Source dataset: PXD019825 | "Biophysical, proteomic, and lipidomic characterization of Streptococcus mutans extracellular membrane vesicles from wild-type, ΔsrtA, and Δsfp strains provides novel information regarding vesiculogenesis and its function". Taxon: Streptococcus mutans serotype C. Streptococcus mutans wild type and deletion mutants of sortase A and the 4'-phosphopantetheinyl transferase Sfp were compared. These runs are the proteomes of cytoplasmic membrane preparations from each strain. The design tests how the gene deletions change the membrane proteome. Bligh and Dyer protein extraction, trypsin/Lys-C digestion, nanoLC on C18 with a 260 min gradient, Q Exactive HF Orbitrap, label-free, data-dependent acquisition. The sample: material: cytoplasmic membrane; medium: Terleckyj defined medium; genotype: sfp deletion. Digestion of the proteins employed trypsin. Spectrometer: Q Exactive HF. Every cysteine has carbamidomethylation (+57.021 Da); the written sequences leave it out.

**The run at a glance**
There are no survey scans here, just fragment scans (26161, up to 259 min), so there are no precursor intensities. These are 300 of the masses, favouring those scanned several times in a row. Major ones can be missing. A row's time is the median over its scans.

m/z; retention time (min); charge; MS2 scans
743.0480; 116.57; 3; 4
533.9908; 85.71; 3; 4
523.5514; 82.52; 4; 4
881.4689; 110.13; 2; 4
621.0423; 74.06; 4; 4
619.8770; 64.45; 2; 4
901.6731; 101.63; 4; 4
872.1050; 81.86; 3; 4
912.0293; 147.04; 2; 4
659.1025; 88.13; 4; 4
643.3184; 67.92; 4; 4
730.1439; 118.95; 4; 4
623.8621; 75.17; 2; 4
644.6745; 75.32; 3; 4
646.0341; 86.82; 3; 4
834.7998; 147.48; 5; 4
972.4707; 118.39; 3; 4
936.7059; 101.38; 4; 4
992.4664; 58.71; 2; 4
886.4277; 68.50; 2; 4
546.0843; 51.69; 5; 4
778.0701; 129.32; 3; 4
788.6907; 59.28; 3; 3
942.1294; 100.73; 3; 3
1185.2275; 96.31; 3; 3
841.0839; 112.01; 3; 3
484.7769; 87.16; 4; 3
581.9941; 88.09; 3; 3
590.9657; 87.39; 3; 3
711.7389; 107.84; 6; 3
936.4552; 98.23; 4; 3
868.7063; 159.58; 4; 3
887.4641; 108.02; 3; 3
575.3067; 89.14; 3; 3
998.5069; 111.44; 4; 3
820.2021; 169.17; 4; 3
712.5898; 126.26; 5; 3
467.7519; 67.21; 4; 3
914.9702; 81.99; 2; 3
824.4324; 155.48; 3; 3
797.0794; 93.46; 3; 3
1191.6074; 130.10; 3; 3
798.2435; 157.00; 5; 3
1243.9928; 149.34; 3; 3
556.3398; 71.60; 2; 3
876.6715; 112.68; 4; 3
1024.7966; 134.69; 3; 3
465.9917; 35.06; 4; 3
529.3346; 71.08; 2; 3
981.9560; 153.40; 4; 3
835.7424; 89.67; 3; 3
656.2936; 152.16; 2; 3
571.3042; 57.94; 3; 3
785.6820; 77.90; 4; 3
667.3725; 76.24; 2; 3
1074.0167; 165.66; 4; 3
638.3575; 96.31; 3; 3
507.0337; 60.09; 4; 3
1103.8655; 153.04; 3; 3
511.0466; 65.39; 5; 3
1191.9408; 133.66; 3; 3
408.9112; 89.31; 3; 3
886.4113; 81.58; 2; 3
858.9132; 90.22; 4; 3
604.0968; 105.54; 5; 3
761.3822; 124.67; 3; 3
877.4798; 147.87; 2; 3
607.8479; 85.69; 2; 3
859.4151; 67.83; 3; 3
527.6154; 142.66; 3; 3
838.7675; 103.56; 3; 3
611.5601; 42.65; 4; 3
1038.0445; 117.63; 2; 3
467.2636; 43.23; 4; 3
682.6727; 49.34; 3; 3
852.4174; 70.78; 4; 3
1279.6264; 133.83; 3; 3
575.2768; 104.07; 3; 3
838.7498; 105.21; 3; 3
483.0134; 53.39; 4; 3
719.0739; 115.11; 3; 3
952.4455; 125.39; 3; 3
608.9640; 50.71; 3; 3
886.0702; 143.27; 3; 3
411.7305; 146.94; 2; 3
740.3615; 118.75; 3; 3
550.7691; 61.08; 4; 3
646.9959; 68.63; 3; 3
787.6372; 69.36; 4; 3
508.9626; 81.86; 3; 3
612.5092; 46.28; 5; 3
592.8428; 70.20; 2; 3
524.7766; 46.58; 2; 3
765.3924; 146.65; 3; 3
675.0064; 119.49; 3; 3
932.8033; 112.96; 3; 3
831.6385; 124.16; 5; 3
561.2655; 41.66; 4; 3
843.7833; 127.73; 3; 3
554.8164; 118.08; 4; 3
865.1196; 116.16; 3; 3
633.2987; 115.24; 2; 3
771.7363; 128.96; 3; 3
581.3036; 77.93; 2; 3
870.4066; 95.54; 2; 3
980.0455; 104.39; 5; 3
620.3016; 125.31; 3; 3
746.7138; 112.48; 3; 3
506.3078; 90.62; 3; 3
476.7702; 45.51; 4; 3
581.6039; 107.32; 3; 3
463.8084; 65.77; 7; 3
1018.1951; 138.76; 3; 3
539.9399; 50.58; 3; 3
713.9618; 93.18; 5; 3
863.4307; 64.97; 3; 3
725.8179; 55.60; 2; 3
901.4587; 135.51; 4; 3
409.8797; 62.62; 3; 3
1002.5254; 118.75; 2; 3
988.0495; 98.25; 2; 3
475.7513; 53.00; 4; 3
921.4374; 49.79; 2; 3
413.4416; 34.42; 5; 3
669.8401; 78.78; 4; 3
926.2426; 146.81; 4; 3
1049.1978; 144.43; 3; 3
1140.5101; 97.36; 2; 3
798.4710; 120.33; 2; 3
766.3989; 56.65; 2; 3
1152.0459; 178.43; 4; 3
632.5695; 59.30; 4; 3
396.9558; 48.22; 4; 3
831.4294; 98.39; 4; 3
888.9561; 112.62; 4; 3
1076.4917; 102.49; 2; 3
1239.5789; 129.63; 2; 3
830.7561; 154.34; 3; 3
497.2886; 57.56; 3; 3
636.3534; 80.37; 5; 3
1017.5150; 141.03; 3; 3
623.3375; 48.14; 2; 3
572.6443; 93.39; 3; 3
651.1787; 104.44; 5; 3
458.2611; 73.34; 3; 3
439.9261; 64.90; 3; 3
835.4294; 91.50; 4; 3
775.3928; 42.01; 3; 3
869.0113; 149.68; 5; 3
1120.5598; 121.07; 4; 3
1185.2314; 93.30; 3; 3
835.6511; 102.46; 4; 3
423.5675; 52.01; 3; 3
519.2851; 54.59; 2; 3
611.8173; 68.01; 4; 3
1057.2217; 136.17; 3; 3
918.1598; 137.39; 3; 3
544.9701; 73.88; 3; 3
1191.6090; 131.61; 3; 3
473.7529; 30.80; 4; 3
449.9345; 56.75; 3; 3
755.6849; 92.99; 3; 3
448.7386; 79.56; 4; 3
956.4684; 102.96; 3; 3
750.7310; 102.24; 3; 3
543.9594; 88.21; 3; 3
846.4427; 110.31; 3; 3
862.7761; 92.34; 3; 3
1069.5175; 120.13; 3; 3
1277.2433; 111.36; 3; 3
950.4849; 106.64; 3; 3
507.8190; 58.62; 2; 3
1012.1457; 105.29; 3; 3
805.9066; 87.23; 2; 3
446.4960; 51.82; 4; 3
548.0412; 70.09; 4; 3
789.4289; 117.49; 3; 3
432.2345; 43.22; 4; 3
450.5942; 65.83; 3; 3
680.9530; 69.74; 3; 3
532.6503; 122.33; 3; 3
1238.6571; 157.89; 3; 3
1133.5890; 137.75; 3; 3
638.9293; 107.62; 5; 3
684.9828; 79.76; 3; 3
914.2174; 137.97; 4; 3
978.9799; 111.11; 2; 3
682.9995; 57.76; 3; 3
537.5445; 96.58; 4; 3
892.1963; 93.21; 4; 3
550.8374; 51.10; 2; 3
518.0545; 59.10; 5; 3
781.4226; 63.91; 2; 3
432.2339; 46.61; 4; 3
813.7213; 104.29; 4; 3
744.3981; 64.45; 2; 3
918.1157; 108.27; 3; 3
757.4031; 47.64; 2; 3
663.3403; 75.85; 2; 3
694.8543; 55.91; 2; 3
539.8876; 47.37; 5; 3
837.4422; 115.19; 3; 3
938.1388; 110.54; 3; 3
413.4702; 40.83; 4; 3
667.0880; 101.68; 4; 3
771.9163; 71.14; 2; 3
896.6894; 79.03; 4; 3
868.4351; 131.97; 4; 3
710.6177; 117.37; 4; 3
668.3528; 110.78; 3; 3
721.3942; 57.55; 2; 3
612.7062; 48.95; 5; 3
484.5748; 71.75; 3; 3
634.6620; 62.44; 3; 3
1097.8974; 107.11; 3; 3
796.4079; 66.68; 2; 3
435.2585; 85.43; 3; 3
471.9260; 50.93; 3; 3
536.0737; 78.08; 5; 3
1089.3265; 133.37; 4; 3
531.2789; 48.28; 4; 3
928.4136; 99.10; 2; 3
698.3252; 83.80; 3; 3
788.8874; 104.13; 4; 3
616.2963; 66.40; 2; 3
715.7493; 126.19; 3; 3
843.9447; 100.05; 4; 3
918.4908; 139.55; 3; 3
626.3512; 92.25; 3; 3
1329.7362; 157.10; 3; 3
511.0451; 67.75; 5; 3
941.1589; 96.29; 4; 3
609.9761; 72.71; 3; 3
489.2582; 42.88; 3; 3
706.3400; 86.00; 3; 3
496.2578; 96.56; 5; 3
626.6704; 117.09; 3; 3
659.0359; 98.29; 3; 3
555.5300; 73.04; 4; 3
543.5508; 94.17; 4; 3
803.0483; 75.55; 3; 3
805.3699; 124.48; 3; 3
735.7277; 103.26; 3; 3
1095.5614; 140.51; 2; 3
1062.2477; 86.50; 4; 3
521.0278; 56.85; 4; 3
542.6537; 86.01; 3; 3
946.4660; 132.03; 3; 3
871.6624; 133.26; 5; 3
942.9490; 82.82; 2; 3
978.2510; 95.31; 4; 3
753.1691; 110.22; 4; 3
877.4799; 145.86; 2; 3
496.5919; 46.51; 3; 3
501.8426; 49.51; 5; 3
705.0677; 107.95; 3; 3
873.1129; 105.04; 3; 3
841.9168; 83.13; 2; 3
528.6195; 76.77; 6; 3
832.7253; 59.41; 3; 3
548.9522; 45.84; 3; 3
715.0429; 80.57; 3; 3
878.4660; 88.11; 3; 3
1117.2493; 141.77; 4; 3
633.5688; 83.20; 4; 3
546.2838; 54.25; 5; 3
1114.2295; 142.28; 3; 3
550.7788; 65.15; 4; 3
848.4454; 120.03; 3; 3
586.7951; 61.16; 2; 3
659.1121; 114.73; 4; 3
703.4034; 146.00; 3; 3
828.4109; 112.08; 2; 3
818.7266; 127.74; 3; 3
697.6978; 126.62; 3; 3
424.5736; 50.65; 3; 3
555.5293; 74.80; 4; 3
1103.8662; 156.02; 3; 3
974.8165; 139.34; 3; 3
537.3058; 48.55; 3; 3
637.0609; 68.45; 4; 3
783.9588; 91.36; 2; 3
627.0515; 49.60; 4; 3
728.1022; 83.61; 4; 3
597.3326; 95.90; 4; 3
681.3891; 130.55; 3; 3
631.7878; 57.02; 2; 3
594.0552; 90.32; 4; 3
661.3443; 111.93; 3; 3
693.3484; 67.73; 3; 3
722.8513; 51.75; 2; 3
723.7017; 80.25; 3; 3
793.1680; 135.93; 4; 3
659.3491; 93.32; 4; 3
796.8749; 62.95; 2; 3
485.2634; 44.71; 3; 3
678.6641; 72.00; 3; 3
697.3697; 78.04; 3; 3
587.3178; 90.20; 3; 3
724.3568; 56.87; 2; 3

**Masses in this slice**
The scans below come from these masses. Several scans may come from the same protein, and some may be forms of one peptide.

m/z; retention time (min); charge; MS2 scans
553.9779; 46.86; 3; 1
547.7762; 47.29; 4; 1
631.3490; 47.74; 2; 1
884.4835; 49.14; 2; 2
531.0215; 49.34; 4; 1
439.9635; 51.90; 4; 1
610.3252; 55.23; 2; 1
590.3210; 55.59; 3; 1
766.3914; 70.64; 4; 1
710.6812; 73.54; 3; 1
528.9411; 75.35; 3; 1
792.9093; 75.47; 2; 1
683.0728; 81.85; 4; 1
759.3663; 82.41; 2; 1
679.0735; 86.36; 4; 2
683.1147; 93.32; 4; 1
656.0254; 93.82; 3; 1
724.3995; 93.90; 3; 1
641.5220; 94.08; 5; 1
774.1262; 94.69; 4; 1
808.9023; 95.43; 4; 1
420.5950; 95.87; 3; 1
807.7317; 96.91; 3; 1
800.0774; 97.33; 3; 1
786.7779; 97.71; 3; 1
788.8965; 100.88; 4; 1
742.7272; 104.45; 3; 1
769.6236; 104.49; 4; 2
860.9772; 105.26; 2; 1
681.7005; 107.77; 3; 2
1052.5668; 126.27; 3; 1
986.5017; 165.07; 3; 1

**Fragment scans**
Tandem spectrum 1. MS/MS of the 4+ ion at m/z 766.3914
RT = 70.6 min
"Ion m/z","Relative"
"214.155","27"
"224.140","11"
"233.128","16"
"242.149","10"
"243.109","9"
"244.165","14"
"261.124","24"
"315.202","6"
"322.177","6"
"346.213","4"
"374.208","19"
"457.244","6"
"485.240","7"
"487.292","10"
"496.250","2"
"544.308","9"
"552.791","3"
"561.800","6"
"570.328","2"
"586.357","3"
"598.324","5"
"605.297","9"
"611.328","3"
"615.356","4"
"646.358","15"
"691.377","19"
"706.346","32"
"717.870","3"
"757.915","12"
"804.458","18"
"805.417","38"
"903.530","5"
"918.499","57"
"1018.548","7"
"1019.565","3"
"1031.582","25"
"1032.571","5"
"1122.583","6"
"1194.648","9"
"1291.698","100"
Explained peaks: 244.165 (y2 +PK) | 315.202 (y3 +A) | 544.308 (y5 +TQ) | 691.377 (y6 +F) | 804.458 (y7 +I) | 903.530 (y8 +V) | 1018.548 (y9 +D) | 243.109 (b2 +NQ) | 1122.583 (b10) | 561.800 (b10^2) | 611.328 (b11^2 +V) | 496.250 (b9-H2O^2) | 552.791 (b10-H2O^2) | 717.870 (b13-NH3^2)
Suggested sequence: NQLKHTDATLVETYSAGNTDVIFTQAPK
How sure: fairly confident, 90%
Probably mixed in: QLPYILVTNNTTR/2 at m/z 766.93, with 242.149 (b2) | 605.297 (y5) | 706.346 (y6) | 805.417 (y7) | 918.499 (y8) | 1031.582 (y9) | 1194.648 (y10) | 1291.698 (y11)

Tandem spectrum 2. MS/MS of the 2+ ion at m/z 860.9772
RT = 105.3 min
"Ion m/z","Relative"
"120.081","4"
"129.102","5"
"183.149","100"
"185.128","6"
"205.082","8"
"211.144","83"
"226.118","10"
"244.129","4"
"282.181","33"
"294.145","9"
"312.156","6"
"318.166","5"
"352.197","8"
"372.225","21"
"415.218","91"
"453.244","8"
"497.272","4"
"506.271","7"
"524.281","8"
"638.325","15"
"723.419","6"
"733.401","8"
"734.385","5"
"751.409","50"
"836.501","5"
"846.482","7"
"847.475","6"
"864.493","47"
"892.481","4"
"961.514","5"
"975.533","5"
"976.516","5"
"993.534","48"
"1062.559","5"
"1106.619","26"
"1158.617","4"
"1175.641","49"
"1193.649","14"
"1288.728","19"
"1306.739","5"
Explained peaks: 205.082 (y2 +AD) | 318.166 (y3 +I) | 415.218 (y4 +P) | 352.197 (b3 +TLH) | 453.244 (b4 +T) | 524.281 (b5 +A) | 638.325 (b6 +N) | 751.409 (b7 +L) | 864.493 (b8 +I) | 993.534 (b9 +E) | 497.272 (b9^2) | 1106.619 (b10 +I) | 1193.649 (b11 +S) | 1306.739 (b12 +I) | 506.271 (b5-H2O) | 733.401 (b7-H2O) | 734.385 (b7-NH3) | 846.482 (b8-H2O) | 975.533 (b9-H2O) | 976.516 (b9-NH3) | 1175.641 (b11-H2O) | 1288.728 (b12-H2O) | 723.419 (a7) | 836.501 (a8) | 183.149 (internal IP-CO) | 185.128 (internal IA) | 211.144 (internal IP) | 282.181 (internal PIA)
Suggested sequence: TLHTANLIEISIPIAD
How sure: confident, 99%

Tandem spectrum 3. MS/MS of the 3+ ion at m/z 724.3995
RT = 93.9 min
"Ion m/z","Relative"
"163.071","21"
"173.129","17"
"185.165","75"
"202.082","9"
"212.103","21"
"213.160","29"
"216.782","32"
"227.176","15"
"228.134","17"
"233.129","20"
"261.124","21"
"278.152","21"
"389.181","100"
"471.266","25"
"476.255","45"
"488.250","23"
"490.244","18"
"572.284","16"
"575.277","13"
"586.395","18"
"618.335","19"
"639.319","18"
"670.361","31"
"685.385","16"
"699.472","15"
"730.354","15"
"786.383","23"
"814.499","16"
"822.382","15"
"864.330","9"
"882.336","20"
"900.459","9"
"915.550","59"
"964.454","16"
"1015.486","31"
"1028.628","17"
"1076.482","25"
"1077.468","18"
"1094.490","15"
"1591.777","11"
Explained peaks: 173.129 (y3^2 +VVK) | 586.395 (y5 +LQ) | 699.472 (y6 +L) | 814.499 (y7 +D) | 915.550 (y8 +T) | 1028.628 (y9 +L) | 471.266 (b4) | 618.335 (b5 +F) | 900.459 (b8 +PNA) | 1015.486 (b9 +D) | 572.284 (b10^2 +Q)
Suggested sequence: KRADFPNADQLTDLLQVVK
How sure: confident, 99%

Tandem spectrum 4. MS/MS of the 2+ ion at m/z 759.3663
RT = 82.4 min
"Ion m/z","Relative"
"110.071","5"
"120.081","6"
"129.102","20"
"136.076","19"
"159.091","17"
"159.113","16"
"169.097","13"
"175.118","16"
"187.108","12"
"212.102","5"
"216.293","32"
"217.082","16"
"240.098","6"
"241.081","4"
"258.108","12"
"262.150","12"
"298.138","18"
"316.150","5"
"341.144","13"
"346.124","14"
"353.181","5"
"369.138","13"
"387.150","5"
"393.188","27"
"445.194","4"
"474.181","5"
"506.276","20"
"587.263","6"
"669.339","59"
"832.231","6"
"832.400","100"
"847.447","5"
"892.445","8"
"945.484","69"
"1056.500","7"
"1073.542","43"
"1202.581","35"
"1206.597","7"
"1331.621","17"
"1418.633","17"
Explained peaks: 175.118 (y1 +R) | 262.150 (y2 +S) | 393.188 (y3 +M) | 506.276 (y4 +I) | 669.339 (y5 +Y) | 832.400 (y6 +Y) | 945.484 (y7 +L) | 1073.542 (y8 +Q) | 1202.581 (y9 +E) | 1331.621 (y10 +E) | 187.108 (b2 +VS) | 316.150 (b3 +E) | 445.194 (b4 +E) | 1056.500 (y8-NH3) | 169.097 (b2-H2O) | 298.138 (b3-H2O) | 159.113 (a2) | 217.082 (internal SE) | 240.098 (internal EQ-H2O) | 258.108 (internal EQ) | 346.124 (internal SEE) | 369.138 (internal EEQ-H2O) | 387.150 (internal EEQ) | 474.181 (internal SEEQ) | 136.076 (immonium Y)
Suggested sequence: VSEEQLYYIMSR
How sure: confident, 99%

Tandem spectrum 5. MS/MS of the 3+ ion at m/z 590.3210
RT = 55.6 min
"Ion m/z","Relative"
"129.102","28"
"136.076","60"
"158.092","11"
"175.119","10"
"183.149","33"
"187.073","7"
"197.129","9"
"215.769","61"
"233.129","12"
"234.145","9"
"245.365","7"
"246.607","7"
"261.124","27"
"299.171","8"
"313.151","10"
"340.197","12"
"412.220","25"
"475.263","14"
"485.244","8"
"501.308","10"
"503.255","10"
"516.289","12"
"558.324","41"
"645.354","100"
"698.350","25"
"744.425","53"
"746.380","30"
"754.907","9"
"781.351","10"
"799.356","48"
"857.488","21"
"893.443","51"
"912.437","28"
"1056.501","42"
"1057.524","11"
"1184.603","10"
Explained peaks: 234.145 (y2 +SK) | 501.308 (y5 +PAV) | 558.324 (y6 +G) | 645.354 (y7 +S) | 744.425 (y8 +V) | 485.244 (b5) | 799.356 (b8 +QGE) | 912.437 (b9 +I) | 129.102 (y1-H2O) | 781.351 (b8-H2O) | 313.151 (internal SGPA)
Suggested sequence: LAN(deam)GQQGEIIVSGPAVSK
How sure: tentative, 40%
Lower-ranked matches: LANGQ(deam)QGEIIVSGPAVSK (doubtful, 30%); LANGQQ(deam)GEIIVSGPAVSK (doubtful, 20%)
Too few site-determining ions to place the modification firmly.

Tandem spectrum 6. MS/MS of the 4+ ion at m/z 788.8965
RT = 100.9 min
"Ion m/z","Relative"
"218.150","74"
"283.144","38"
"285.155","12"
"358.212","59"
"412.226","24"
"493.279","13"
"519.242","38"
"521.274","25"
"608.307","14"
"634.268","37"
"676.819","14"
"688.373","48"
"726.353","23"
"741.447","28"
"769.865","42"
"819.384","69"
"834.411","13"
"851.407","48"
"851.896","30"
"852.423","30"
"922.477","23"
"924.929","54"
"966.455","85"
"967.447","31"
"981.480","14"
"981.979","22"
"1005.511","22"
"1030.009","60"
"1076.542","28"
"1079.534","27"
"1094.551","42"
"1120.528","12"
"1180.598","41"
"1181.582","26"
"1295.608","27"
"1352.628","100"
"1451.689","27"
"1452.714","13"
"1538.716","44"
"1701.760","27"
Explained peaks: nothing assigned
Suggested sequence: unknown

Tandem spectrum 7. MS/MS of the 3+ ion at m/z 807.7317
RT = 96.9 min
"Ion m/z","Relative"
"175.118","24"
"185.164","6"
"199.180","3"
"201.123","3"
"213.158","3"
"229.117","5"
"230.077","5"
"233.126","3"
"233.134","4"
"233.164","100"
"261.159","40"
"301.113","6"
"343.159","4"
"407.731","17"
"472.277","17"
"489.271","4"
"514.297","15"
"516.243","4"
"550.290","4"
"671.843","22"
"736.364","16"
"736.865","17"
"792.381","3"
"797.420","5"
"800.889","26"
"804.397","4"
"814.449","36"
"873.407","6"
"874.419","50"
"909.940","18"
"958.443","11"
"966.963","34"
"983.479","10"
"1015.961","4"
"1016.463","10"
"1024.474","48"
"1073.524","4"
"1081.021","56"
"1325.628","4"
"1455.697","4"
Explained peaks: 175.118 (y1 +R) | 514.297 (y4 +PIE) | 814.449 (y7 +SGR) | 407.731 (y7^2) | 550.290 (y10^2 +VAD) | 671.843 (y12^2 +GW) | 736.364 (y13^2 +E) | 800.889 (y14^2 +E) | 874.419 (y15^2 +F) | 909.940 (y16^2 +A) | 966.963 (y17^2 +N) | 1024.474 (y18^2 +D) | 1081.021 (y19^2 +I) | 261.159 (b2 +FI) | 489.271 (b4 +ID) | 797.420 (y7-NH3) | 983.479 (y9-NH3) | 792.381 (y14-NH3^2) | 958.443 (y17-NH3^2) | 1015.961 (y18-NH3^2) | 804.397 (b7-NH3) | 233.164 (a2) | 201.123 (internal ID-CO) | 229.117 (internal ID) | 230.077 (internal DN) | 301.113 (internal DNA) | 343.159 (internal IDN) | 736.865 (y13^2 13C)
Suggested sequence: FIIDNAFEEGWVADSGRPIER
How sure: confident, 99%

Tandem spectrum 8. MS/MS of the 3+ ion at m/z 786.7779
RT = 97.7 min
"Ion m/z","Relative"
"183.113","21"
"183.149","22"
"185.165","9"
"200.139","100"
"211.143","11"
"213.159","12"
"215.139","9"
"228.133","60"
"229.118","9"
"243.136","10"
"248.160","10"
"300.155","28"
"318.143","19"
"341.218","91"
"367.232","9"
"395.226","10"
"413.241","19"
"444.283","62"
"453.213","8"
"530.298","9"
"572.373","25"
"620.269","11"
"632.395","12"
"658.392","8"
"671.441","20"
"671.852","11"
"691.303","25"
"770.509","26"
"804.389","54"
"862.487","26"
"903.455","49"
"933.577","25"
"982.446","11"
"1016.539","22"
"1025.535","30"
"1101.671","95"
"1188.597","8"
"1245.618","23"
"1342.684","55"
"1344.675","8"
Explained peaks: 444.283 (y4) | 572.373 (y5 +K) | 671.441 (y6 +V) | 770.509 (y7 +V) | 933.577 (y8 +Y) | 1101.671 (y10 +PA) | 228.133 (b2 +NL) | 341.218 (b3 +L) | 200.139 (a2) | 185.165 (internal LV-CO) | 213.159 (internal LV) | 229.118 (internal VE) | 300.155 (internal ELG) | 413.241 (internal ELGL) | 530.298 (internal PAYVV) | 658.392 (internal PAYVVK)
Suggested sequence: NLLVELGLEEM(ox)PAYVVKPSIK
How sure: fairly confident, 90%
Probably mixed in: NKDFDAIVIPGYYTETGLITK/3 at m/z 786.75, with 248.160 (y2) | 620.269 (b5) | 632.395 (y6) | 691.303 (b6) | 804.389 (b7) | 862.487 (y8) | 903.455 (b8) | 1016.539 (b9) | 1342.684 (y12)

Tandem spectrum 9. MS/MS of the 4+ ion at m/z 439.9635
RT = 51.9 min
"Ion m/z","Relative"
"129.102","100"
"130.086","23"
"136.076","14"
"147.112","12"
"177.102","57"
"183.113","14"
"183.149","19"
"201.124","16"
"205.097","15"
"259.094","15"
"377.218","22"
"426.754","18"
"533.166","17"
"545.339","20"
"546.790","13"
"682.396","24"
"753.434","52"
Explained peaks: 147.112 (y1 +K) | 545.339 (y4 +RIE) | 682.396 (y5 +H) | 753.434 (y6 +A) | 377.218 (y6^2) | 426.754 (y7^2 +V) | 533.166 (b5) | 129.102 (y1-H2O) | 130.086 (y1-NH3) | 546.790 (y9-H2O^2) | 259.094 (internal EE)
Suggested sequence: MNDDGIEEVAHRIEK at M+1
How sure: fairly confident, 90%

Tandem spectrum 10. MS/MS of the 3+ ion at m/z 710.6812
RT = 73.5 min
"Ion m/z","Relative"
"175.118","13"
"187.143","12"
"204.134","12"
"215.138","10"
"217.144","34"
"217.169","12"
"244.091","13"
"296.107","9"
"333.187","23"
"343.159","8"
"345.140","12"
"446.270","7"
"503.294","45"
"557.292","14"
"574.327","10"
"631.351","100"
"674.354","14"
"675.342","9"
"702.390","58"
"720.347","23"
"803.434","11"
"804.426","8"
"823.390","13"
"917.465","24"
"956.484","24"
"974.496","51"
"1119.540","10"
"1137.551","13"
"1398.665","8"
Explained peaks: 175.118 (y1 +R) | 333.187 (y3 +AS) | 446.270 (y4 +I) | 503.294 (y5 +G) | 574.327 (y6 +A) | 631.351 (y7 +G) | 702.390 (y8 +A) | 803.434 (y9 +T) | 917.465 (y11 +GG) | 974.496 (y12 +G) | 1137.551 (y13 +Y) | 215.138 (b2 +LT) | 557.292 (b5 +DQV) | 720.347 (b6 +Y) | 956.484 (y12-H2O) | 1119.540 (y13-H2O) | 187.143 (a2) | 244.091 (internal DQ) | 343.159 (internal DQV) | 345.140 (internal TDQ)
Suggested sequence: LTDQVYLCYGGGTAGAGIASR
How sure: confident, 99%

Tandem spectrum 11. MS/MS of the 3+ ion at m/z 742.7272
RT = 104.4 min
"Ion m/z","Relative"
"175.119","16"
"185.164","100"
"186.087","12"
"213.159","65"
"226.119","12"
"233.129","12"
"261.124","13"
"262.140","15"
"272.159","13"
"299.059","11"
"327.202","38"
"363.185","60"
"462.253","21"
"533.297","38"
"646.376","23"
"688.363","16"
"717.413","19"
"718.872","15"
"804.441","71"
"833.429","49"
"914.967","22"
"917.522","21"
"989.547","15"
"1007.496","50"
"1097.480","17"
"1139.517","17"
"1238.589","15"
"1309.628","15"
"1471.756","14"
Explained peaks: 262.140 (y2 +DK) | 363.185 (y3 +T) | 462.253 (y4 +V) | 533.297 (y5 +A) | 646.376 (y6 +L) | 717.413 (y7 +A) | 804.441 (y8 +S) | 917.522 (y9 +L) | 833.429 (y17^2) | 914.967 (y18^2 +Y) | 1007.496 (y20^2 +NA) | 213.159 (b2 +IV) | 327.202 (b3 +N) | 1139.517 (b11) | 1238.589 (b12 +V) | 1309.628 (b13 +A) | 185.164 (a2) | 186.087 (internal NA) | 272.159 (internal ATV)
Suggested sequence: IVNAYGPTEATVALSALAVTDK plus a sodium ion in place of a proton (+21.982 Da), site not determined
How sure: fairly confident, 90%

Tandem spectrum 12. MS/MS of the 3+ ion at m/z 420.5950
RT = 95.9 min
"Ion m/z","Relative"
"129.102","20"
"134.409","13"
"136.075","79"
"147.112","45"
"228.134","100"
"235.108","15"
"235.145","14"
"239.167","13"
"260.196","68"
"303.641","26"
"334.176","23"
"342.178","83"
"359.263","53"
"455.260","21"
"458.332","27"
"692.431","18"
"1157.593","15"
Explained peaks: 147.112 (y1 +K) | 260.196 (y2 +L) | 359.263 (y3 +V) | 458.332 (y4 +V) | 692.431 (y6 +AY) | 228.134 (b2 +VQ) | 342.178 (b3 +N) | 455.260 (b4 +L) | 129.102 (y1-H2O) | 235.108 (internal AY) | 334.176 (internal AYV) | 136.075 (immonium Y)
Suggested sequence: VQNLLAYVVLK
How sure: confident, 99%

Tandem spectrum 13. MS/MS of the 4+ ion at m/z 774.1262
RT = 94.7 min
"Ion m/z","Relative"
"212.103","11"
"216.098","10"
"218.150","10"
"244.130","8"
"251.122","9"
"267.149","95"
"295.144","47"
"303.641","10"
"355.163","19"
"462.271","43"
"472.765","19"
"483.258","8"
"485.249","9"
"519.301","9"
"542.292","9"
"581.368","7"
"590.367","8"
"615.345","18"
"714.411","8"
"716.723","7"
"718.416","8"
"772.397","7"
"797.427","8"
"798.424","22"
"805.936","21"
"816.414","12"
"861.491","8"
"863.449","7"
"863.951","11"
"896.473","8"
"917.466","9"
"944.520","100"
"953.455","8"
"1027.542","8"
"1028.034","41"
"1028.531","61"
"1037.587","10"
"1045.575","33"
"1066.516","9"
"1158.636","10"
Explained peaks: 218.150 (y2 +AK) | 462.271 (y4 +PF) | 590.367 (y5 +K) | 944.520 (y8 +PEQ) | 472.765 (y8^2) | 1045.575 (y9 +T) | 295.144 (b2 +FF) | 953.455 (b8) | 1028.531 (y9-NH3) | 267.149 (a2) | 244.130 (internal DK) | 355.163 (internal PEQ) | 483.258 (internal PEQK)
Suggested sequence: FFMVDKQGLLFDDM(ox)DDLTPEQKPFAK at M+2
How sure: fairly confident, 85%
Lower-ranked matches: another sequence or form (doubtful, 15%)

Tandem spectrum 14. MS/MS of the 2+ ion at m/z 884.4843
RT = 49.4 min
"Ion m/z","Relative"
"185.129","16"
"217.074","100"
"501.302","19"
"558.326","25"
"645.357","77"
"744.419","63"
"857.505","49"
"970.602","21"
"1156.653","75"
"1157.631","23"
Explained peaks: 501.302 (y5) | 558.326 (y6 +G) | 645.357 (y7 +S) | 744.419 (y8 +V) | 857.505 (y9 +I) | 970.602 (y10 +I) | 1156.653 (y12 +GE) | 185.129 (b2 +LA)
Suggested sequence: LANGQQGEIIVSGPAVSK
How sure: fairly confident, 90%

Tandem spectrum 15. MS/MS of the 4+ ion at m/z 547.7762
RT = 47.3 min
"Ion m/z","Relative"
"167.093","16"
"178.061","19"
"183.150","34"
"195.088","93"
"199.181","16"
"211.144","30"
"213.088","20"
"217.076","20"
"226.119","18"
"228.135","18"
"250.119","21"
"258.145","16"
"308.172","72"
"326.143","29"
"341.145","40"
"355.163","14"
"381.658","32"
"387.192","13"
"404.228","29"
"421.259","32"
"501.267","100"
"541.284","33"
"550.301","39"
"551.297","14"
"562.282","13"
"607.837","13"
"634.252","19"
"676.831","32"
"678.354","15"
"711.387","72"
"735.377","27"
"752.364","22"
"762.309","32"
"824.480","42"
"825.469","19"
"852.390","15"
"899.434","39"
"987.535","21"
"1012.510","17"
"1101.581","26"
Explained peaks: 501.267 (y4) | 752.364 (y6 +NH) | 899.434 (y7 +F) | 1012.510 (y8 +L) | 676.831 (y11^2 +PDQ) | 195.088 (b2 +GH) | 308.172 (b3 +I) | 421.259 (b4 +L) | 550.301 (b5 +E) | 678.354 (b6 +Q) | 735.377 (b7 +G) | 258.145 (y2-H2O) | 387.192 (y3-NH3) | 562.282 (y9-NH3^2) | 167.093 (a2) | 213.088 (internal PD) | 226.119 (internal PQ) | 341.145 (internal PDQ) | 355.163 (internal PQE)
Suggested sequence: GHILEQGTPDQLFNHPQEK
How sure: confident, 99%

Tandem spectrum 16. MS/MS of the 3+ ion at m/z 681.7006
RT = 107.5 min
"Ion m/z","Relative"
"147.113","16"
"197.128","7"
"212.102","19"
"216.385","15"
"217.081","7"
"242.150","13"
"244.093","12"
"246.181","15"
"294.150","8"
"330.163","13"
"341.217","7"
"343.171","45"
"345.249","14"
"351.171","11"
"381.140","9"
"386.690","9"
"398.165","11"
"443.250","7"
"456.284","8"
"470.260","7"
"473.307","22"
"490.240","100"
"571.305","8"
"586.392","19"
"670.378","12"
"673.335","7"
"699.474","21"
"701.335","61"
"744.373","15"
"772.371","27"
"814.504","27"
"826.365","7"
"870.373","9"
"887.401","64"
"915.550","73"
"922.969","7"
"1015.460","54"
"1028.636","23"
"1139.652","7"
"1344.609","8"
Relative to scan 3, the neutral mass is about 128.10 Da lighter. Shared peaks include scan 3's y5, y6, y7, y8 and y9. Shifted by that mass: scan 3's b4 to 343.171 (b3 here), b5 to 490.240 (b4 here), b8 to 772.371 (b7 here), b9 to 887.401 (b8 here).
Explained peaks: 147.113 (y1 +K) | 246.181 (y2 +V) | 345.249 (y3 +V) | 473.307 (y4 +Q) | 586.392 (y5 +L) | 699.474 (y6 +L) | 814.504 (y7 +D) | 915.550 (y8 +T) | 1028.636 (y9 +L) | 343.171 (b3 +RAD) | 490.240 (b4 +F) | 294.150 (b5^2 +P) | 701.335 (b6 +N) | 351.171 (b6^2) | 772.371 (b7 +A) | 386.690 (b7^2) | 887.401 (b8 +D) | 1015.460 (b9 +Q) | 1344.609 (b12 +LTD) | 456.284 (y4-NH3) | 870.373 (b8-NH3) | 744.373 (a7) | 212.102 (internal PN) | 217.081 (internal TD) | 242.150 (internal QL) | 244.093 (internal DQ) | 330.163 (internal LTD) | 341.217 (internal LQV) | 398.165 (internal PNAD) | 443.250 (internal LTDL) | 470.260 (internal DLLQ)
Suggested sequence: RADFPNADQLTDLLQVVK
How sure: confident, 99%

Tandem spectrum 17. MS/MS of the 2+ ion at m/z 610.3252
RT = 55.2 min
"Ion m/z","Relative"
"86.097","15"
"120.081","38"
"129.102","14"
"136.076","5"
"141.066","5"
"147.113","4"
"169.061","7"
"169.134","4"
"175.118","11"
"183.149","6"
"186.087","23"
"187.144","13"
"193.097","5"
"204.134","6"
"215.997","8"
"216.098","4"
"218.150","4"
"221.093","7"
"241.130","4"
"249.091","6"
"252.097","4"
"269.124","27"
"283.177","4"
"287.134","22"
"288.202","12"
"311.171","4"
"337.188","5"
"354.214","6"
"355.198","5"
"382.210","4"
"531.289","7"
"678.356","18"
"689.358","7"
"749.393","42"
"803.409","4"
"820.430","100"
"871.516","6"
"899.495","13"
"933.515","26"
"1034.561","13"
Explained peaks: 175.118 (y1 +R) | 288.202 (y2 +I) | 531.289 (y4 +NE) | 678.356 (y5 +F) | 749.393 (y6 +A) | 820.430 (y7 +A) | 933.515 (y8 +I) | 1034.561 (y9 +T) | 186.087 (b2 +AN) | 287.134 (b3 +T) | 689.358 (b7) | 803.409 (b8 +N) | 169.061 (b2-NH3) | 269.124 (b3-H2O) | 382.210 (b4-H2O) | 216.098 (internal NT) | 86.097 (immonium L/I) | 120.081 (immonium F)
Suggested sequence: ANTIAAFNEIR
How sure: confident, 99%

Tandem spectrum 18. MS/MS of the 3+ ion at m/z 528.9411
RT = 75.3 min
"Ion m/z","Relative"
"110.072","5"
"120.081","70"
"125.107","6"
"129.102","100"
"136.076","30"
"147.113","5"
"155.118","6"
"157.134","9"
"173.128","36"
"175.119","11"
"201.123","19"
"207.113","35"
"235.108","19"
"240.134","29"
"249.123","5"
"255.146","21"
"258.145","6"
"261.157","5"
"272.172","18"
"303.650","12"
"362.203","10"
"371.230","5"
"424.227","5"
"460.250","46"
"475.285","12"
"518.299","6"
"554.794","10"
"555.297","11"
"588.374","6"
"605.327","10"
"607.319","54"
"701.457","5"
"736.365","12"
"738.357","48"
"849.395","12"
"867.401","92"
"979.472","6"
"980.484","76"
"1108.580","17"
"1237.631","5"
Explained peaks: 175.119 (y1 +R) | 272.172 (y2 +P) | 460.250 (y4 +ST) | 607.319 (y5 +F) | 738.357 (y6 +M) | 867.401 (y7 +E) | 980.484 (y8 +I) | 1108.580 (y9 +K) | 554.794 (y9^2) | 1237.631 (y10 +E) | 736.365 (y12^2 +SF) | 201.123 (b2 +LS) | 605.327 (b5 +FEK) | 424.227 (b7^2 +IE) | 255.146 (y2-NH3) | 849.395 (y7-H2O) | 173.128 (a2) | 207.113 (internal SF-CO) | 235.108 (internal SF) | 240.134 (internal EK-H2O) | 258.145 (internal EK) | 371.230 (internal EKI) | 518.299 (internal FEKI) | 120.081 (immonium F) | 555.297 (y9^2 13C)
Suggested sequence: LSFEKIEMFSTPR
How sure: confident, 99%
Probably mixed in: KYTHYNTALSYALLLTNK/4 at m/z 529.29, with 147.113 (y1) | 261.157 (y2) | 362.203 (y3) | 475.285 (y4) | 588.374 (y5) | 701.457 (y6)

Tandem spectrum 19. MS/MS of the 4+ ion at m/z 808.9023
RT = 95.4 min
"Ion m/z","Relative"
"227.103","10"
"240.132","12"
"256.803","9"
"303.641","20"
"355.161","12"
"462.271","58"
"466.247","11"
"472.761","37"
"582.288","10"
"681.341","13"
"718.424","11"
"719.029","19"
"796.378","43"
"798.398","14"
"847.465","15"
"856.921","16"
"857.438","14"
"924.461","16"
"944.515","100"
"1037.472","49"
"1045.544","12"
Explained peaks: 462.271 (y4) | 718.424 (y6 +QK) | 847.465 (y7 +E) | 944.515 (y8 +P) | 472.761 (y8^2) | 582.288 (b4) | 681.341 (b5 +V) | 796.378 (b6 +D) | 924.461 (b7 +K) | 856.921 (b14^2) | 1037.472 (b17^2 +MDD) | 227.103 (internal PE) | 355.161 (internal PEQ)
Suggested sequence: RFFMVDKQGLLFDDMDDLTPEQKPFAK at M+1
How sure: fairly confident, 90%

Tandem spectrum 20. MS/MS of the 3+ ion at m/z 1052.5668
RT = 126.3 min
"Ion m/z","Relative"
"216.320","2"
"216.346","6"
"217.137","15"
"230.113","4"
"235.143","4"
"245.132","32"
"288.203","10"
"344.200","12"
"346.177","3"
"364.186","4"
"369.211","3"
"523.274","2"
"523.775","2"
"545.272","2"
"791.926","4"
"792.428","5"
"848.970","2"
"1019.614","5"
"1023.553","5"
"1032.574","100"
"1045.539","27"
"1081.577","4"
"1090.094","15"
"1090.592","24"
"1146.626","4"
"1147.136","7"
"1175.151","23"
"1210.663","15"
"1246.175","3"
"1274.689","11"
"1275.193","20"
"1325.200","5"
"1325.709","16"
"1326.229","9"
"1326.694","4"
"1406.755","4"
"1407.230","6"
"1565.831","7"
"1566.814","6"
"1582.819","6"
Explained peaks: 288.203 (y2 +LR) | 1045.539 (y9) | 523.274 (y9^2) | 791.926 (y14^2) | 1032.574 (y19^2) | 1090.094 (y20^2 +D) | 1146.626 (y21^2 +I) | 1175.151 (y22^2 +G) | 1210.663 (y23^2 +A) | 1246.175 (y24^2 +A) | 1274.689 (y25^2 +G) | 1325.200 (y26^2 +T) | 1406.755 (y27^2 +Y) | 245.132 (b2 +LM) | 344.200 (b3 +V) | 1565.831 (y14-NH3) | 1081.577 (y20-NH3^2) | 217.137 (a2) | 230.113 (internal TGA) | 346.177 (internal VYT-H2O) | 364.186 (internal VYT) | 369.211 (internal PATV) | 523.775 (y9^2 13C) | 792.428 (y14^2 13C) | 1090.592 (y20^2 13C) | 1147.136 (y21^2 13C) | 1275.193 (y25^2 13C) | 1325.709 (y26^2 13C)
Suggested sequence: LMVYTGAAGIDPATVLPLVIDAGTNREELR
How sure: fairly confident, 90%

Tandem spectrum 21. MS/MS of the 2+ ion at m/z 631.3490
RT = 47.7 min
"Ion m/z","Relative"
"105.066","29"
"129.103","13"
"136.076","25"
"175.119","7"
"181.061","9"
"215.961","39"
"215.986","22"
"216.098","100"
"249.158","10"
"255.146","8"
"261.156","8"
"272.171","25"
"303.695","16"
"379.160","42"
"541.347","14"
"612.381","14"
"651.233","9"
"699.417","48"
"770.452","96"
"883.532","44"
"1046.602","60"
Explained peaks: 175.119 (y1 +R) | 272.171 (y2 +P) | 541.347 (y5 +VAV) | 612.381 (y6 +A) | 699.417 (y7 +S) | 770.452 (y8 +A) | 883.532 (y9 +I) | 1046.602 (y10 +Y) | 216.098 (b2 +SQ) | 379.160 (b3 +Y) | 255.146 (y2-NH3) | 136.076 (immonium Y)
Suggested sequence: SQYIASAVAVPR
How sure: confident, 99%

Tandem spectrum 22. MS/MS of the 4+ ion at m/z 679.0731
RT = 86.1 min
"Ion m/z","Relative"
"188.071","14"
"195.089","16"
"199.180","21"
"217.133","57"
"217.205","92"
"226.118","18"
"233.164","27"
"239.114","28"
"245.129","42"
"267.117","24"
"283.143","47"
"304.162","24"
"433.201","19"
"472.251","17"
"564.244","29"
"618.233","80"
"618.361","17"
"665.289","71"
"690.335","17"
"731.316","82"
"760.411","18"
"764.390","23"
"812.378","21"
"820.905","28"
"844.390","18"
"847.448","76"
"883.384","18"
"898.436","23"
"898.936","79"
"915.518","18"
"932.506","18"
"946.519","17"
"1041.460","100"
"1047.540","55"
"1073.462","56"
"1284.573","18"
Explained peaks: 304.162 (y2 +ER) | 433.201 (y3 +E) | 564.244 (y4 +M) | 665.289 (y5 +T) | 883.384 (y7 +AF) | 1041.460 (y9 +GT) | 820.905 (y14^2) | 618.233 (b5) | 731.316 (b6 +I) | 844.390 (b7 +L) | 1073.462 (b9 +ND) | 690.335 (y12-NH3^2) | 267.117 (a2) | 217.133 (internal PF-CO) | 245.129 (internal PF) | 472.251 (internal PFLN)
Suggested sequence: MYAHDILNDPFLNKGTAFTMEER
How sure: fairly confident, 90%

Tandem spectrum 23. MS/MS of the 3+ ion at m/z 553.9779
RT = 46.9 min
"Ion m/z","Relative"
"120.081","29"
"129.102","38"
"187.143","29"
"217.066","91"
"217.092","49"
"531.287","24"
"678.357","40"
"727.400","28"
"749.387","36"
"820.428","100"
Compared with scan 17, the neutral mass is about 440.28 Da heavier. Recurring here: that scan's y4, y5, y6 and y7. Moved by the same mass: scan 17's b3 to 727.400 (b7 here).
Explained peaks: 531.287 (y4) | 678.357 (y5 +F) | 749.387 (y6 +A) | 820.428 (y7 +A) | 727.400 (b7) | 120.081 (immonium F)
Suggested sequence: LAQKANTIAAFNEIR
How sure: fairly confident, 90%

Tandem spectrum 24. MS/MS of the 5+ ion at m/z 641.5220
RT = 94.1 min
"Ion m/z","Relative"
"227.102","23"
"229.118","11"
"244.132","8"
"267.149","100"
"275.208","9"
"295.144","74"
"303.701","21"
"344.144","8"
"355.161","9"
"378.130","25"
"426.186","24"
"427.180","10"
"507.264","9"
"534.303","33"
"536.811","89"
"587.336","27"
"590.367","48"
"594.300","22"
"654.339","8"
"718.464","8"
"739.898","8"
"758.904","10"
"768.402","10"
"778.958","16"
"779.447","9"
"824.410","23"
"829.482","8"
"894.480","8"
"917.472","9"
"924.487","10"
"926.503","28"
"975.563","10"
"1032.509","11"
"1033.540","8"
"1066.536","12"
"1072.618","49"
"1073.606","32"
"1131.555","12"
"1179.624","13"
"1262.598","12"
Explained peaks: 275.208 (y2 +KK) | 590.367 (y5 +PFA) | 718.464 (y6 +K) | 975.563 (y8 +EQ) | 1072.618 (y9 +P) | 536.811 (y9^2) | 587.336 (y10^2 +T) | 758.904 (y13^2 +DDL) | 295.144 (b2 +FF) | 426.186 (b3 +M) | 1066.536 (b9) | 1179.624 (b10 +L) | 267.149 (a2) | 227.102 (internal PE) | 229.118 (internal DL) | 344.144 (internal DDL) | 355.161 (internal PEQ) | 378.130 (internal FDD)
Suggested sequence: FFMVDKQGLLFDDMDDLTPEQKPFAKK
How sure: fairly confident, 90%

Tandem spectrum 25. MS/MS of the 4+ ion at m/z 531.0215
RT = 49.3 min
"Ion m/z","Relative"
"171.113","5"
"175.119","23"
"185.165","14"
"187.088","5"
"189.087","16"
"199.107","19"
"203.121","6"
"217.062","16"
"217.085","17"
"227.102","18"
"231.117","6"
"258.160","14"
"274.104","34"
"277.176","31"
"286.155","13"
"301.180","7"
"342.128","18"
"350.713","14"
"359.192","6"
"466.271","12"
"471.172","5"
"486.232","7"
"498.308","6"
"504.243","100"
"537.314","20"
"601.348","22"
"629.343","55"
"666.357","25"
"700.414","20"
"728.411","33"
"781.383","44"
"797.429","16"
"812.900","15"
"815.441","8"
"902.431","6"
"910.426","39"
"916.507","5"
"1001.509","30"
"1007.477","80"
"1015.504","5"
Explained peaks: 175.119 (y1 +R) | 537.314 (y4 +AYK) | 666.357 (y5 +E) | 781.383 (y6 +D) | 910.426 (y7 +E) | 1007.477 (y8 +P) | 504.243 (y8^2) | 498.308 (b4) | 629.343 (b5 +M) | 728.411 (b6 +V) | 815.441 (b7 +S) | 1001.509 (b9 +EG) | 797.429 (b7-H2O) | 185.165 (a2) | 601.348 (a5) | 700.414 (a6) | 171.113 (internal GL) | 199.107 (internal PE-CO) | 203.121 (internal MV-CO) | 227.102 (internal PE) | 231.117 (internal MV) | 274.104 (internal SEG) | 342.128 (internal PED) | 471.172 (internal PEDE)
Suggested sequence: VLREMVSEGLPEDEAYKR
How sure: confident, 99%

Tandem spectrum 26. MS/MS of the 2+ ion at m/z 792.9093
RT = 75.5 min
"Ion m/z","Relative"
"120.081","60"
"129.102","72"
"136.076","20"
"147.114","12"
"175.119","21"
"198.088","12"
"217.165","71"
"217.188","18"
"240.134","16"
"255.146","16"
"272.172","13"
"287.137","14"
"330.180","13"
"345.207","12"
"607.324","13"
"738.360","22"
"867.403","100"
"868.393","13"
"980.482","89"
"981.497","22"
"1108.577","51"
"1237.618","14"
The same neutral mass as scan 18, at another charge and at about the same time. The peaks in common include that scan's y1, y2, y5, y6, y7, y8, y9 and y10.
Explained peaks: 175.119 (y1 +R) | 272.172 (y2 +P) | 607.324 (y5 +FST) | 738.360 (y6 +M) | 867.403 (y7 +E) | 980.482 (y8 +I) | 1108.577 (y9 +K) | 1237.618 (y10 +E) | 255.146 (y2-NH3) | 330.180 (b3-H2O) | 120.081 (immonium F)
Suggested sequence: LSFEKIEMFSTPR
How sure: confident, 99%

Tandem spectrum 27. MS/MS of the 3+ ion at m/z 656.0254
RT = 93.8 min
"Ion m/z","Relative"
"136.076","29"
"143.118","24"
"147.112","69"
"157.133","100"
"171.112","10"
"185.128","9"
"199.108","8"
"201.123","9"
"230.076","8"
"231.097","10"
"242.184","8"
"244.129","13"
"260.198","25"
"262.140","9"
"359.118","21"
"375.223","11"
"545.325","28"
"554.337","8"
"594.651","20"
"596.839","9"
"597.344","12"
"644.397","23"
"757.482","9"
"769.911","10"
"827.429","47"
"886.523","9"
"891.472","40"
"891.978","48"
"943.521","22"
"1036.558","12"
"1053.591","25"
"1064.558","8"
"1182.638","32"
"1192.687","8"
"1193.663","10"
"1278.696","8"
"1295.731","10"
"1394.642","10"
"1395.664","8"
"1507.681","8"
Explained peaks: 147.112 (y1 +K) | 260.198 (y2 +L) | 554.337 (y4 +FF) | 1053.591 (y8) | 1182.638 (y9 +E) | 1295.731 (y10 +I) | 769.911 (y12^2 +NE) | 827.429 (y13^2 +D) | 891.472 (y14^2 +K) | 594.651 (y14^3) | 185.128 (b2 +AI) | 242.184 (y2-H2O) | 1278.696 (y10-NH3) | 157.133 (a2) | 230.076 (internal DN) | 231.097 (internal ET) | 244.129 (internal KD) | 359.118 (internal DNE) | 891.978 (y14^2 13C)
Suggested sequence: AIKDNEIETIREFFLK
How sure: confident, 99%

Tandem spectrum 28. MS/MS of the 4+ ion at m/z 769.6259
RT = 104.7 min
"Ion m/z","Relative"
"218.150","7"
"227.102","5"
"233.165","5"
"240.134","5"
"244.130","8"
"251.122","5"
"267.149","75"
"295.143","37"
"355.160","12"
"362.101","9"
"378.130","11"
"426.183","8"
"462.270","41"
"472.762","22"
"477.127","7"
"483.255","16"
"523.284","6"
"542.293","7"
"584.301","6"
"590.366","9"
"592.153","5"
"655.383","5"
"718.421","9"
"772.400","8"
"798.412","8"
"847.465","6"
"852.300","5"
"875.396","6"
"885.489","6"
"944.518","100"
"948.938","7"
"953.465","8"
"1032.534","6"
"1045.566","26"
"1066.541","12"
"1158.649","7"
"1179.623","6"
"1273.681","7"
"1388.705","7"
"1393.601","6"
Compared with scan 24, the neutral mass is about 128.10 Da lighter. Shared peaks include that scan's b2, b3, b9 and b10. Moved by the same mass, divided by the ion's charge: that scan's y5 to 462.270 (y4 here), y6 to 590.366 (y5 here), y8 to 847.465 (y7 here), y9 to 944.518 (y8 here), y9^2 to 472.762 (y8^2 here).
Explained peaks: 218.150 (y2 +AK) | 462.270 (y4 +PF) | 590.366 (y5 +K) | 718.421 (y6 +Q) | 847.465 (y7 +E) | 944.518 (y8 +P) | 472.762 (y8^2) | 1045.566 (y9 +T) | 523.284 (y9^2) | 1158.649 (y10 +L) | 1273.681 (y11 +D) | 1388.705 (y12 +D) | 875.396 (y15^2 +DDM) | 948.938 (y16^2 +F) | 295.143 (b2 +FF) | 426.183 (b3 +M) | 953.465 (b8) | 1066.541 (b9 +L) | 1179.623 (b10 +L) | 267.149 (a2) | 227.102 (internal PE) | 244.130 (internal DK) | 355.160 (internal PEQ) | 362.101 (internal DDM) | 378.130 (internal FDD) | 477.127 (internal DDMD) | 483.255 (internal PEQK)
Suggested sequence: FFMVDKQGLLFDDMDDLTPEQKPFAK
How sure: confident, 99%

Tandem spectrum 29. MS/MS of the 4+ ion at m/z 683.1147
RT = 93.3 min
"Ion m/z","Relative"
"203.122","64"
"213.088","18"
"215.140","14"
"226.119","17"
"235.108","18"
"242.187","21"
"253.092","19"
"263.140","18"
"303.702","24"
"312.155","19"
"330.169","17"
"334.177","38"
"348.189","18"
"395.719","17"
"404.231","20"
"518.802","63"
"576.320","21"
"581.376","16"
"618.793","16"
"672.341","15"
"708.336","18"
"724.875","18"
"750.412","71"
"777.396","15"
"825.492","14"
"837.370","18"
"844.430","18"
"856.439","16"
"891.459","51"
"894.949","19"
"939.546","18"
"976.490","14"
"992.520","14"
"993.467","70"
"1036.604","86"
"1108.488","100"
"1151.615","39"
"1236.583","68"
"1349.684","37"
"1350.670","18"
Explained peaks: 226.119 (y3^2 +FER) | 708.336 (y5 +EQ) | 837.370 (y6 +E) | 993.467 (y8 +GV) | 1108.488 (y9 +D) | 1236.583 (y10 +K) | 618.793 (y10^2) | 1349.684 (y11 +L) | 724.875 (y12^2 +V) | 891.459 (y15^2 +AYV) | 253.092 (b2 +DH) | 334.177 (internal AYV)
Suggested sequence: DHKVQNLLAYVVLKDGVEEQFER
How sure: fairly confident, 90%

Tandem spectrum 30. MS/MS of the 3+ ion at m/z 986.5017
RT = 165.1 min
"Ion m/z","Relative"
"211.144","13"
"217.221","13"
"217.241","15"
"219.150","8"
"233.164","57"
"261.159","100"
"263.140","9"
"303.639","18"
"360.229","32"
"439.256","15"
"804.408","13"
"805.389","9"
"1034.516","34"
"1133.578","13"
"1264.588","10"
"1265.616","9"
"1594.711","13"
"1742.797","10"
Explained peaks: 804.408 (y7) | 1034.516 (y9 +MV) | 1133.578 (y10 +V) | 261.159 (b2 +LF) | 360.229 (b3 +V) | 233.164 (a2) | 211.144 (internal PI) | 439.256 (internal PIID)
Suggested sequence: LFVLSPIIDAFFDNTMVMVDDEAVKK
How sure: tentative, 60%
Lower-ranked matches: another sequence or form (tentative, 40%)

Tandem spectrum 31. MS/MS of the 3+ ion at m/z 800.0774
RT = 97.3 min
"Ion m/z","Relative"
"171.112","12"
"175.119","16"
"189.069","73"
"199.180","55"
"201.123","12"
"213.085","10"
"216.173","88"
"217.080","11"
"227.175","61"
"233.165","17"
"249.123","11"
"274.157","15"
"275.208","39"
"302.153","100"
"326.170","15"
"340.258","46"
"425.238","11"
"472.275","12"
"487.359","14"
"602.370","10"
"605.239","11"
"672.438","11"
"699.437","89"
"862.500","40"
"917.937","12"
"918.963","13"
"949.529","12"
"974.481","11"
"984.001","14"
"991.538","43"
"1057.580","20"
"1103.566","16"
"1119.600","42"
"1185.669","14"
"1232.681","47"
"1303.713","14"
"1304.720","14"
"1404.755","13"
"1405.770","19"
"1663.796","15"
Explained peaks: 275.208 (y2 +KK) | 487.359 (y4 +LV) | 699.437 (y6 +PD) | 862.500 (y7 +Y) | 991.538 (y8 +E) | 1119.600 (y9 +Q) | 1232.681 (y10 +L) | 1303.713 (y11 +A) | 1404.755 (y12 +T) | 918.963 (y16^2) | 189.069 (b2 +MG) | 302.153 (b3 +I) | 274.157 (a3) | 171.112 (internal GI) | 199.180 (internal II-CO) | 213.085 (internal PD) | 217.080 (internal TD) | 227.175 (internal II) | 249.123 (internal FT) | 326.170 (internal PDL) | 425.238 (internal PDLV) | 1304.720 (y11 13C) | 1405.770 (y12 13C)
Suggested sequence: MGIIFTDTDTALQEYPDLVKK
How sure: confident, 99%

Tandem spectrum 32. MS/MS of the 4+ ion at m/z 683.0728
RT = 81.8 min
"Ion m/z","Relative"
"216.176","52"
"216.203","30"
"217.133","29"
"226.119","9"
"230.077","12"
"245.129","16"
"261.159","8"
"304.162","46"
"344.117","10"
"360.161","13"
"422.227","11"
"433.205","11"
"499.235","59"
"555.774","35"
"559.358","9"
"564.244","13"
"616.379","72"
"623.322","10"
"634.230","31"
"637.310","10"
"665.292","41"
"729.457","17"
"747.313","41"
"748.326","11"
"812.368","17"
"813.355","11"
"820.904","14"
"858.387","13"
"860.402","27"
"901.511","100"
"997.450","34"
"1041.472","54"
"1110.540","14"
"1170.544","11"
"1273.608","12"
Relative to scan 22, this peptide measures about 16.00 Da heavier. Shared peaks include scan 22's y2, y3, y4, y5, y9 and y14^2. Shifted by that mass: scan 22's b5 to 634.230, b6 to 747.313, b7 to 860.402.
Explained peaks: 304.162 (y2 +ER) | 433.205 (y3 +E) | 564.244 (y4 +M) | 665.292 (y5 +T) | 812.368 (y6 +F) | 1041.472 (y9 +GTA) | 820.904 (y14^2) | 634.230 (b5) | 747.313 (b6 +I) | 860.402 (b7 +L)
Suggested sequence: M(ox)YAHDILNDPFLNKGTAFTMEER
How sure: fairly confident, 90%
Probably mixed in: RAGHFNAQDIYVDGNGIGDIGTAVLR/4 at m/z 683.10, with 422.227 (b4) | 559.358 (y5) | 616.379 (y6) | 901.511 (y9) | 1110.540 (b10) | 1273.608 (b11)

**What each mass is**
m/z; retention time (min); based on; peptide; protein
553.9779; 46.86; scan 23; LAQKANTIAAFNEIR; glyS
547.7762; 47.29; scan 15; GHILEQGTPDQLFNHPQEK; Amino acid ABC transporter ATP-binding protein (A0AAX1K045)
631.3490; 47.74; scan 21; SQYIASAVAVPR; dltA
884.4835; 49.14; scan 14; LANGQQGEIIVSGPAVSK; dltA
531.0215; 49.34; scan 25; VLREMVSEGLPEDEAYKR; Malolactic enzyme (A0AAX1K1Q5)
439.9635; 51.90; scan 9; MNDDGIEEVAHRIEK at M+1; 1-acyl-sn-glycerol-3-phosphate acyltransferase (A0AAX1K0J7)
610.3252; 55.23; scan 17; ANTIAAFNEIR; glyS
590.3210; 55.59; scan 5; LAN(deam)GQQGEIIVSGPAVSK (site uncertain); dltA
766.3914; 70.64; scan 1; NQLKHTDATLVETYSAGNTDVIFTQAPK; DUF1827 family protein (A0AAX1JZI8)
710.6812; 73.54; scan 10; LTDQVYLCYGGGTAGAGIASR; Malolactic enzyme (A0AAX1K1Q5)
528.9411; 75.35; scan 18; LSFEKIEMFSTPR; glyS
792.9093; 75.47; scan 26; LSFEKIEMFSTPR; glyS
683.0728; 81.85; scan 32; M(ox)YAHDILNDPFLNKGTAFTMEER; Malolactic enzyme (A0AAX1K1Q5)
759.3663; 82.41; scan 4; VSEEQLYYIMSR; FeS assembly protein SufB (Q8DTP0)
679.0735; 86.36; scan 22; MYAHDILNDPFLNKGTAFTMEER; Malolactic enzyme (A0AAX1K1Q5)
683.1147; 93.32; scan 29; DHKVQNLLAYVVLKDGVEEQFER; dltA
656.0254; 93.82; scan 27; AIKDNEIETIREFFLK; DUF1827 family protein (A0AAX1JZI8)
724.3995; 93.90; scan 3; KRADFPNADQLTDLLQVVK; Malolactic enzyme (A0AAX1K1Q5)
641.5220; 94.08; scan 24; FFMVDKQGLLFDDMDDLTPEQKPFAKK; Malolactic enzyme (A0AAX1K1Q5)
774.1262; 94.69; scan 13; FFMVDKQGLLFDDM(ox)DDLTPEQKPFAK at M+2; Malolactic enzyme (A0AAX1K1Q5)
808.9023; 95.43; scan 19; RFFMVDKQGLLFDDMDDLTPEQKPFAK at M+1; Malolactic enzyme (A0AAX1K1Q5)
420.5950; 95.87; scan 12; VQNLLAYVVLK; dltA
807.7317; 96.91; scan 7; FIIDNAFEEGWVADSGRPIER; gltB
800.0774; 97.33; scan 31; MGIIFTDTDTALQEYPDLVKK; FeS assembly protein SufB (Q8DTP0)
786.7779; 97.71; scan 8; NLLVELGLEEM(ox)PAYVVKPSIK; glyS
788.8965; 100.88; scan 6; unassigned; -
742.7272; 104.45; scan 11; IVNAYGPTEATVALSALAVTDK with a sodium ion in place of a proton (+21.982 Da) (unlocalised); dltA
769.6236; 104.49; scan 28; FFMVDKQGLLFDDMDDLTPEQKPFAK; Malolactic enzyme (A0AAX1K1Q5)
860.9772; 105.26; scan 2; TLHTANLIEISIPIAD; DUF1827 family protein (A0AAX1JZI8)
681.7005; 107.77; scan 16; RADFPNADQLTDLLQVVK; Malolactic enzyme (A0AAX1K1Q5)
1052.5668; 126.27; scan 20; LMVYTGAAGIDPATVLPLVIDAGTNREELR; Malolactic enzyme (A0AAX1K1Q5)
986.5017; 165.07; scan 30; LFVLSPIIDAFFDNTMVMVDDEAVKK (uncertain); glyS, if the peptide is right

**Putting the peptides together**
- Scans 1, 2 and 27: 3 peptides of DUF1827 family protein (IGS65_005145, A0AAX1JZI8). These scans cover residues 16-43, 55-70 and 85-100 of its 100 residues.
- Scans 3, 10, 13, 16, 19, 20, 22, 24, 25, 28 and 32: 9 peptides of Malolactic enzyme (IGS65_008360, A0AAX1K1Q5). These scans cover residues 1-23, 164-193 and 281-364 of its 540 residues.
- Scans 4 and 31: 2 peptides of FeS assembly protein SufB (SMU_1293c, Q8DTP0). These scans cover residues 134-154 and 405-416 of its 460 residues.
- Scans 5, 11, 12, 14, 21 and 29: 5 peptides of D-alanine--D-alanyl carrier protein ligase (dltA, Q53526). These scans cover residues 296-317, 346-363, 428-439 and 443-465 of its 516 residues.
- Scans 8, 17, 18, 23 and 26: 4 peptides of Glycine--tRNA ligase beta subunit (glyS, Q8CWY5). These scans cover residues 4-24, 39-51 and 663-677 of its 679 residues. Scan 30 may belong here too.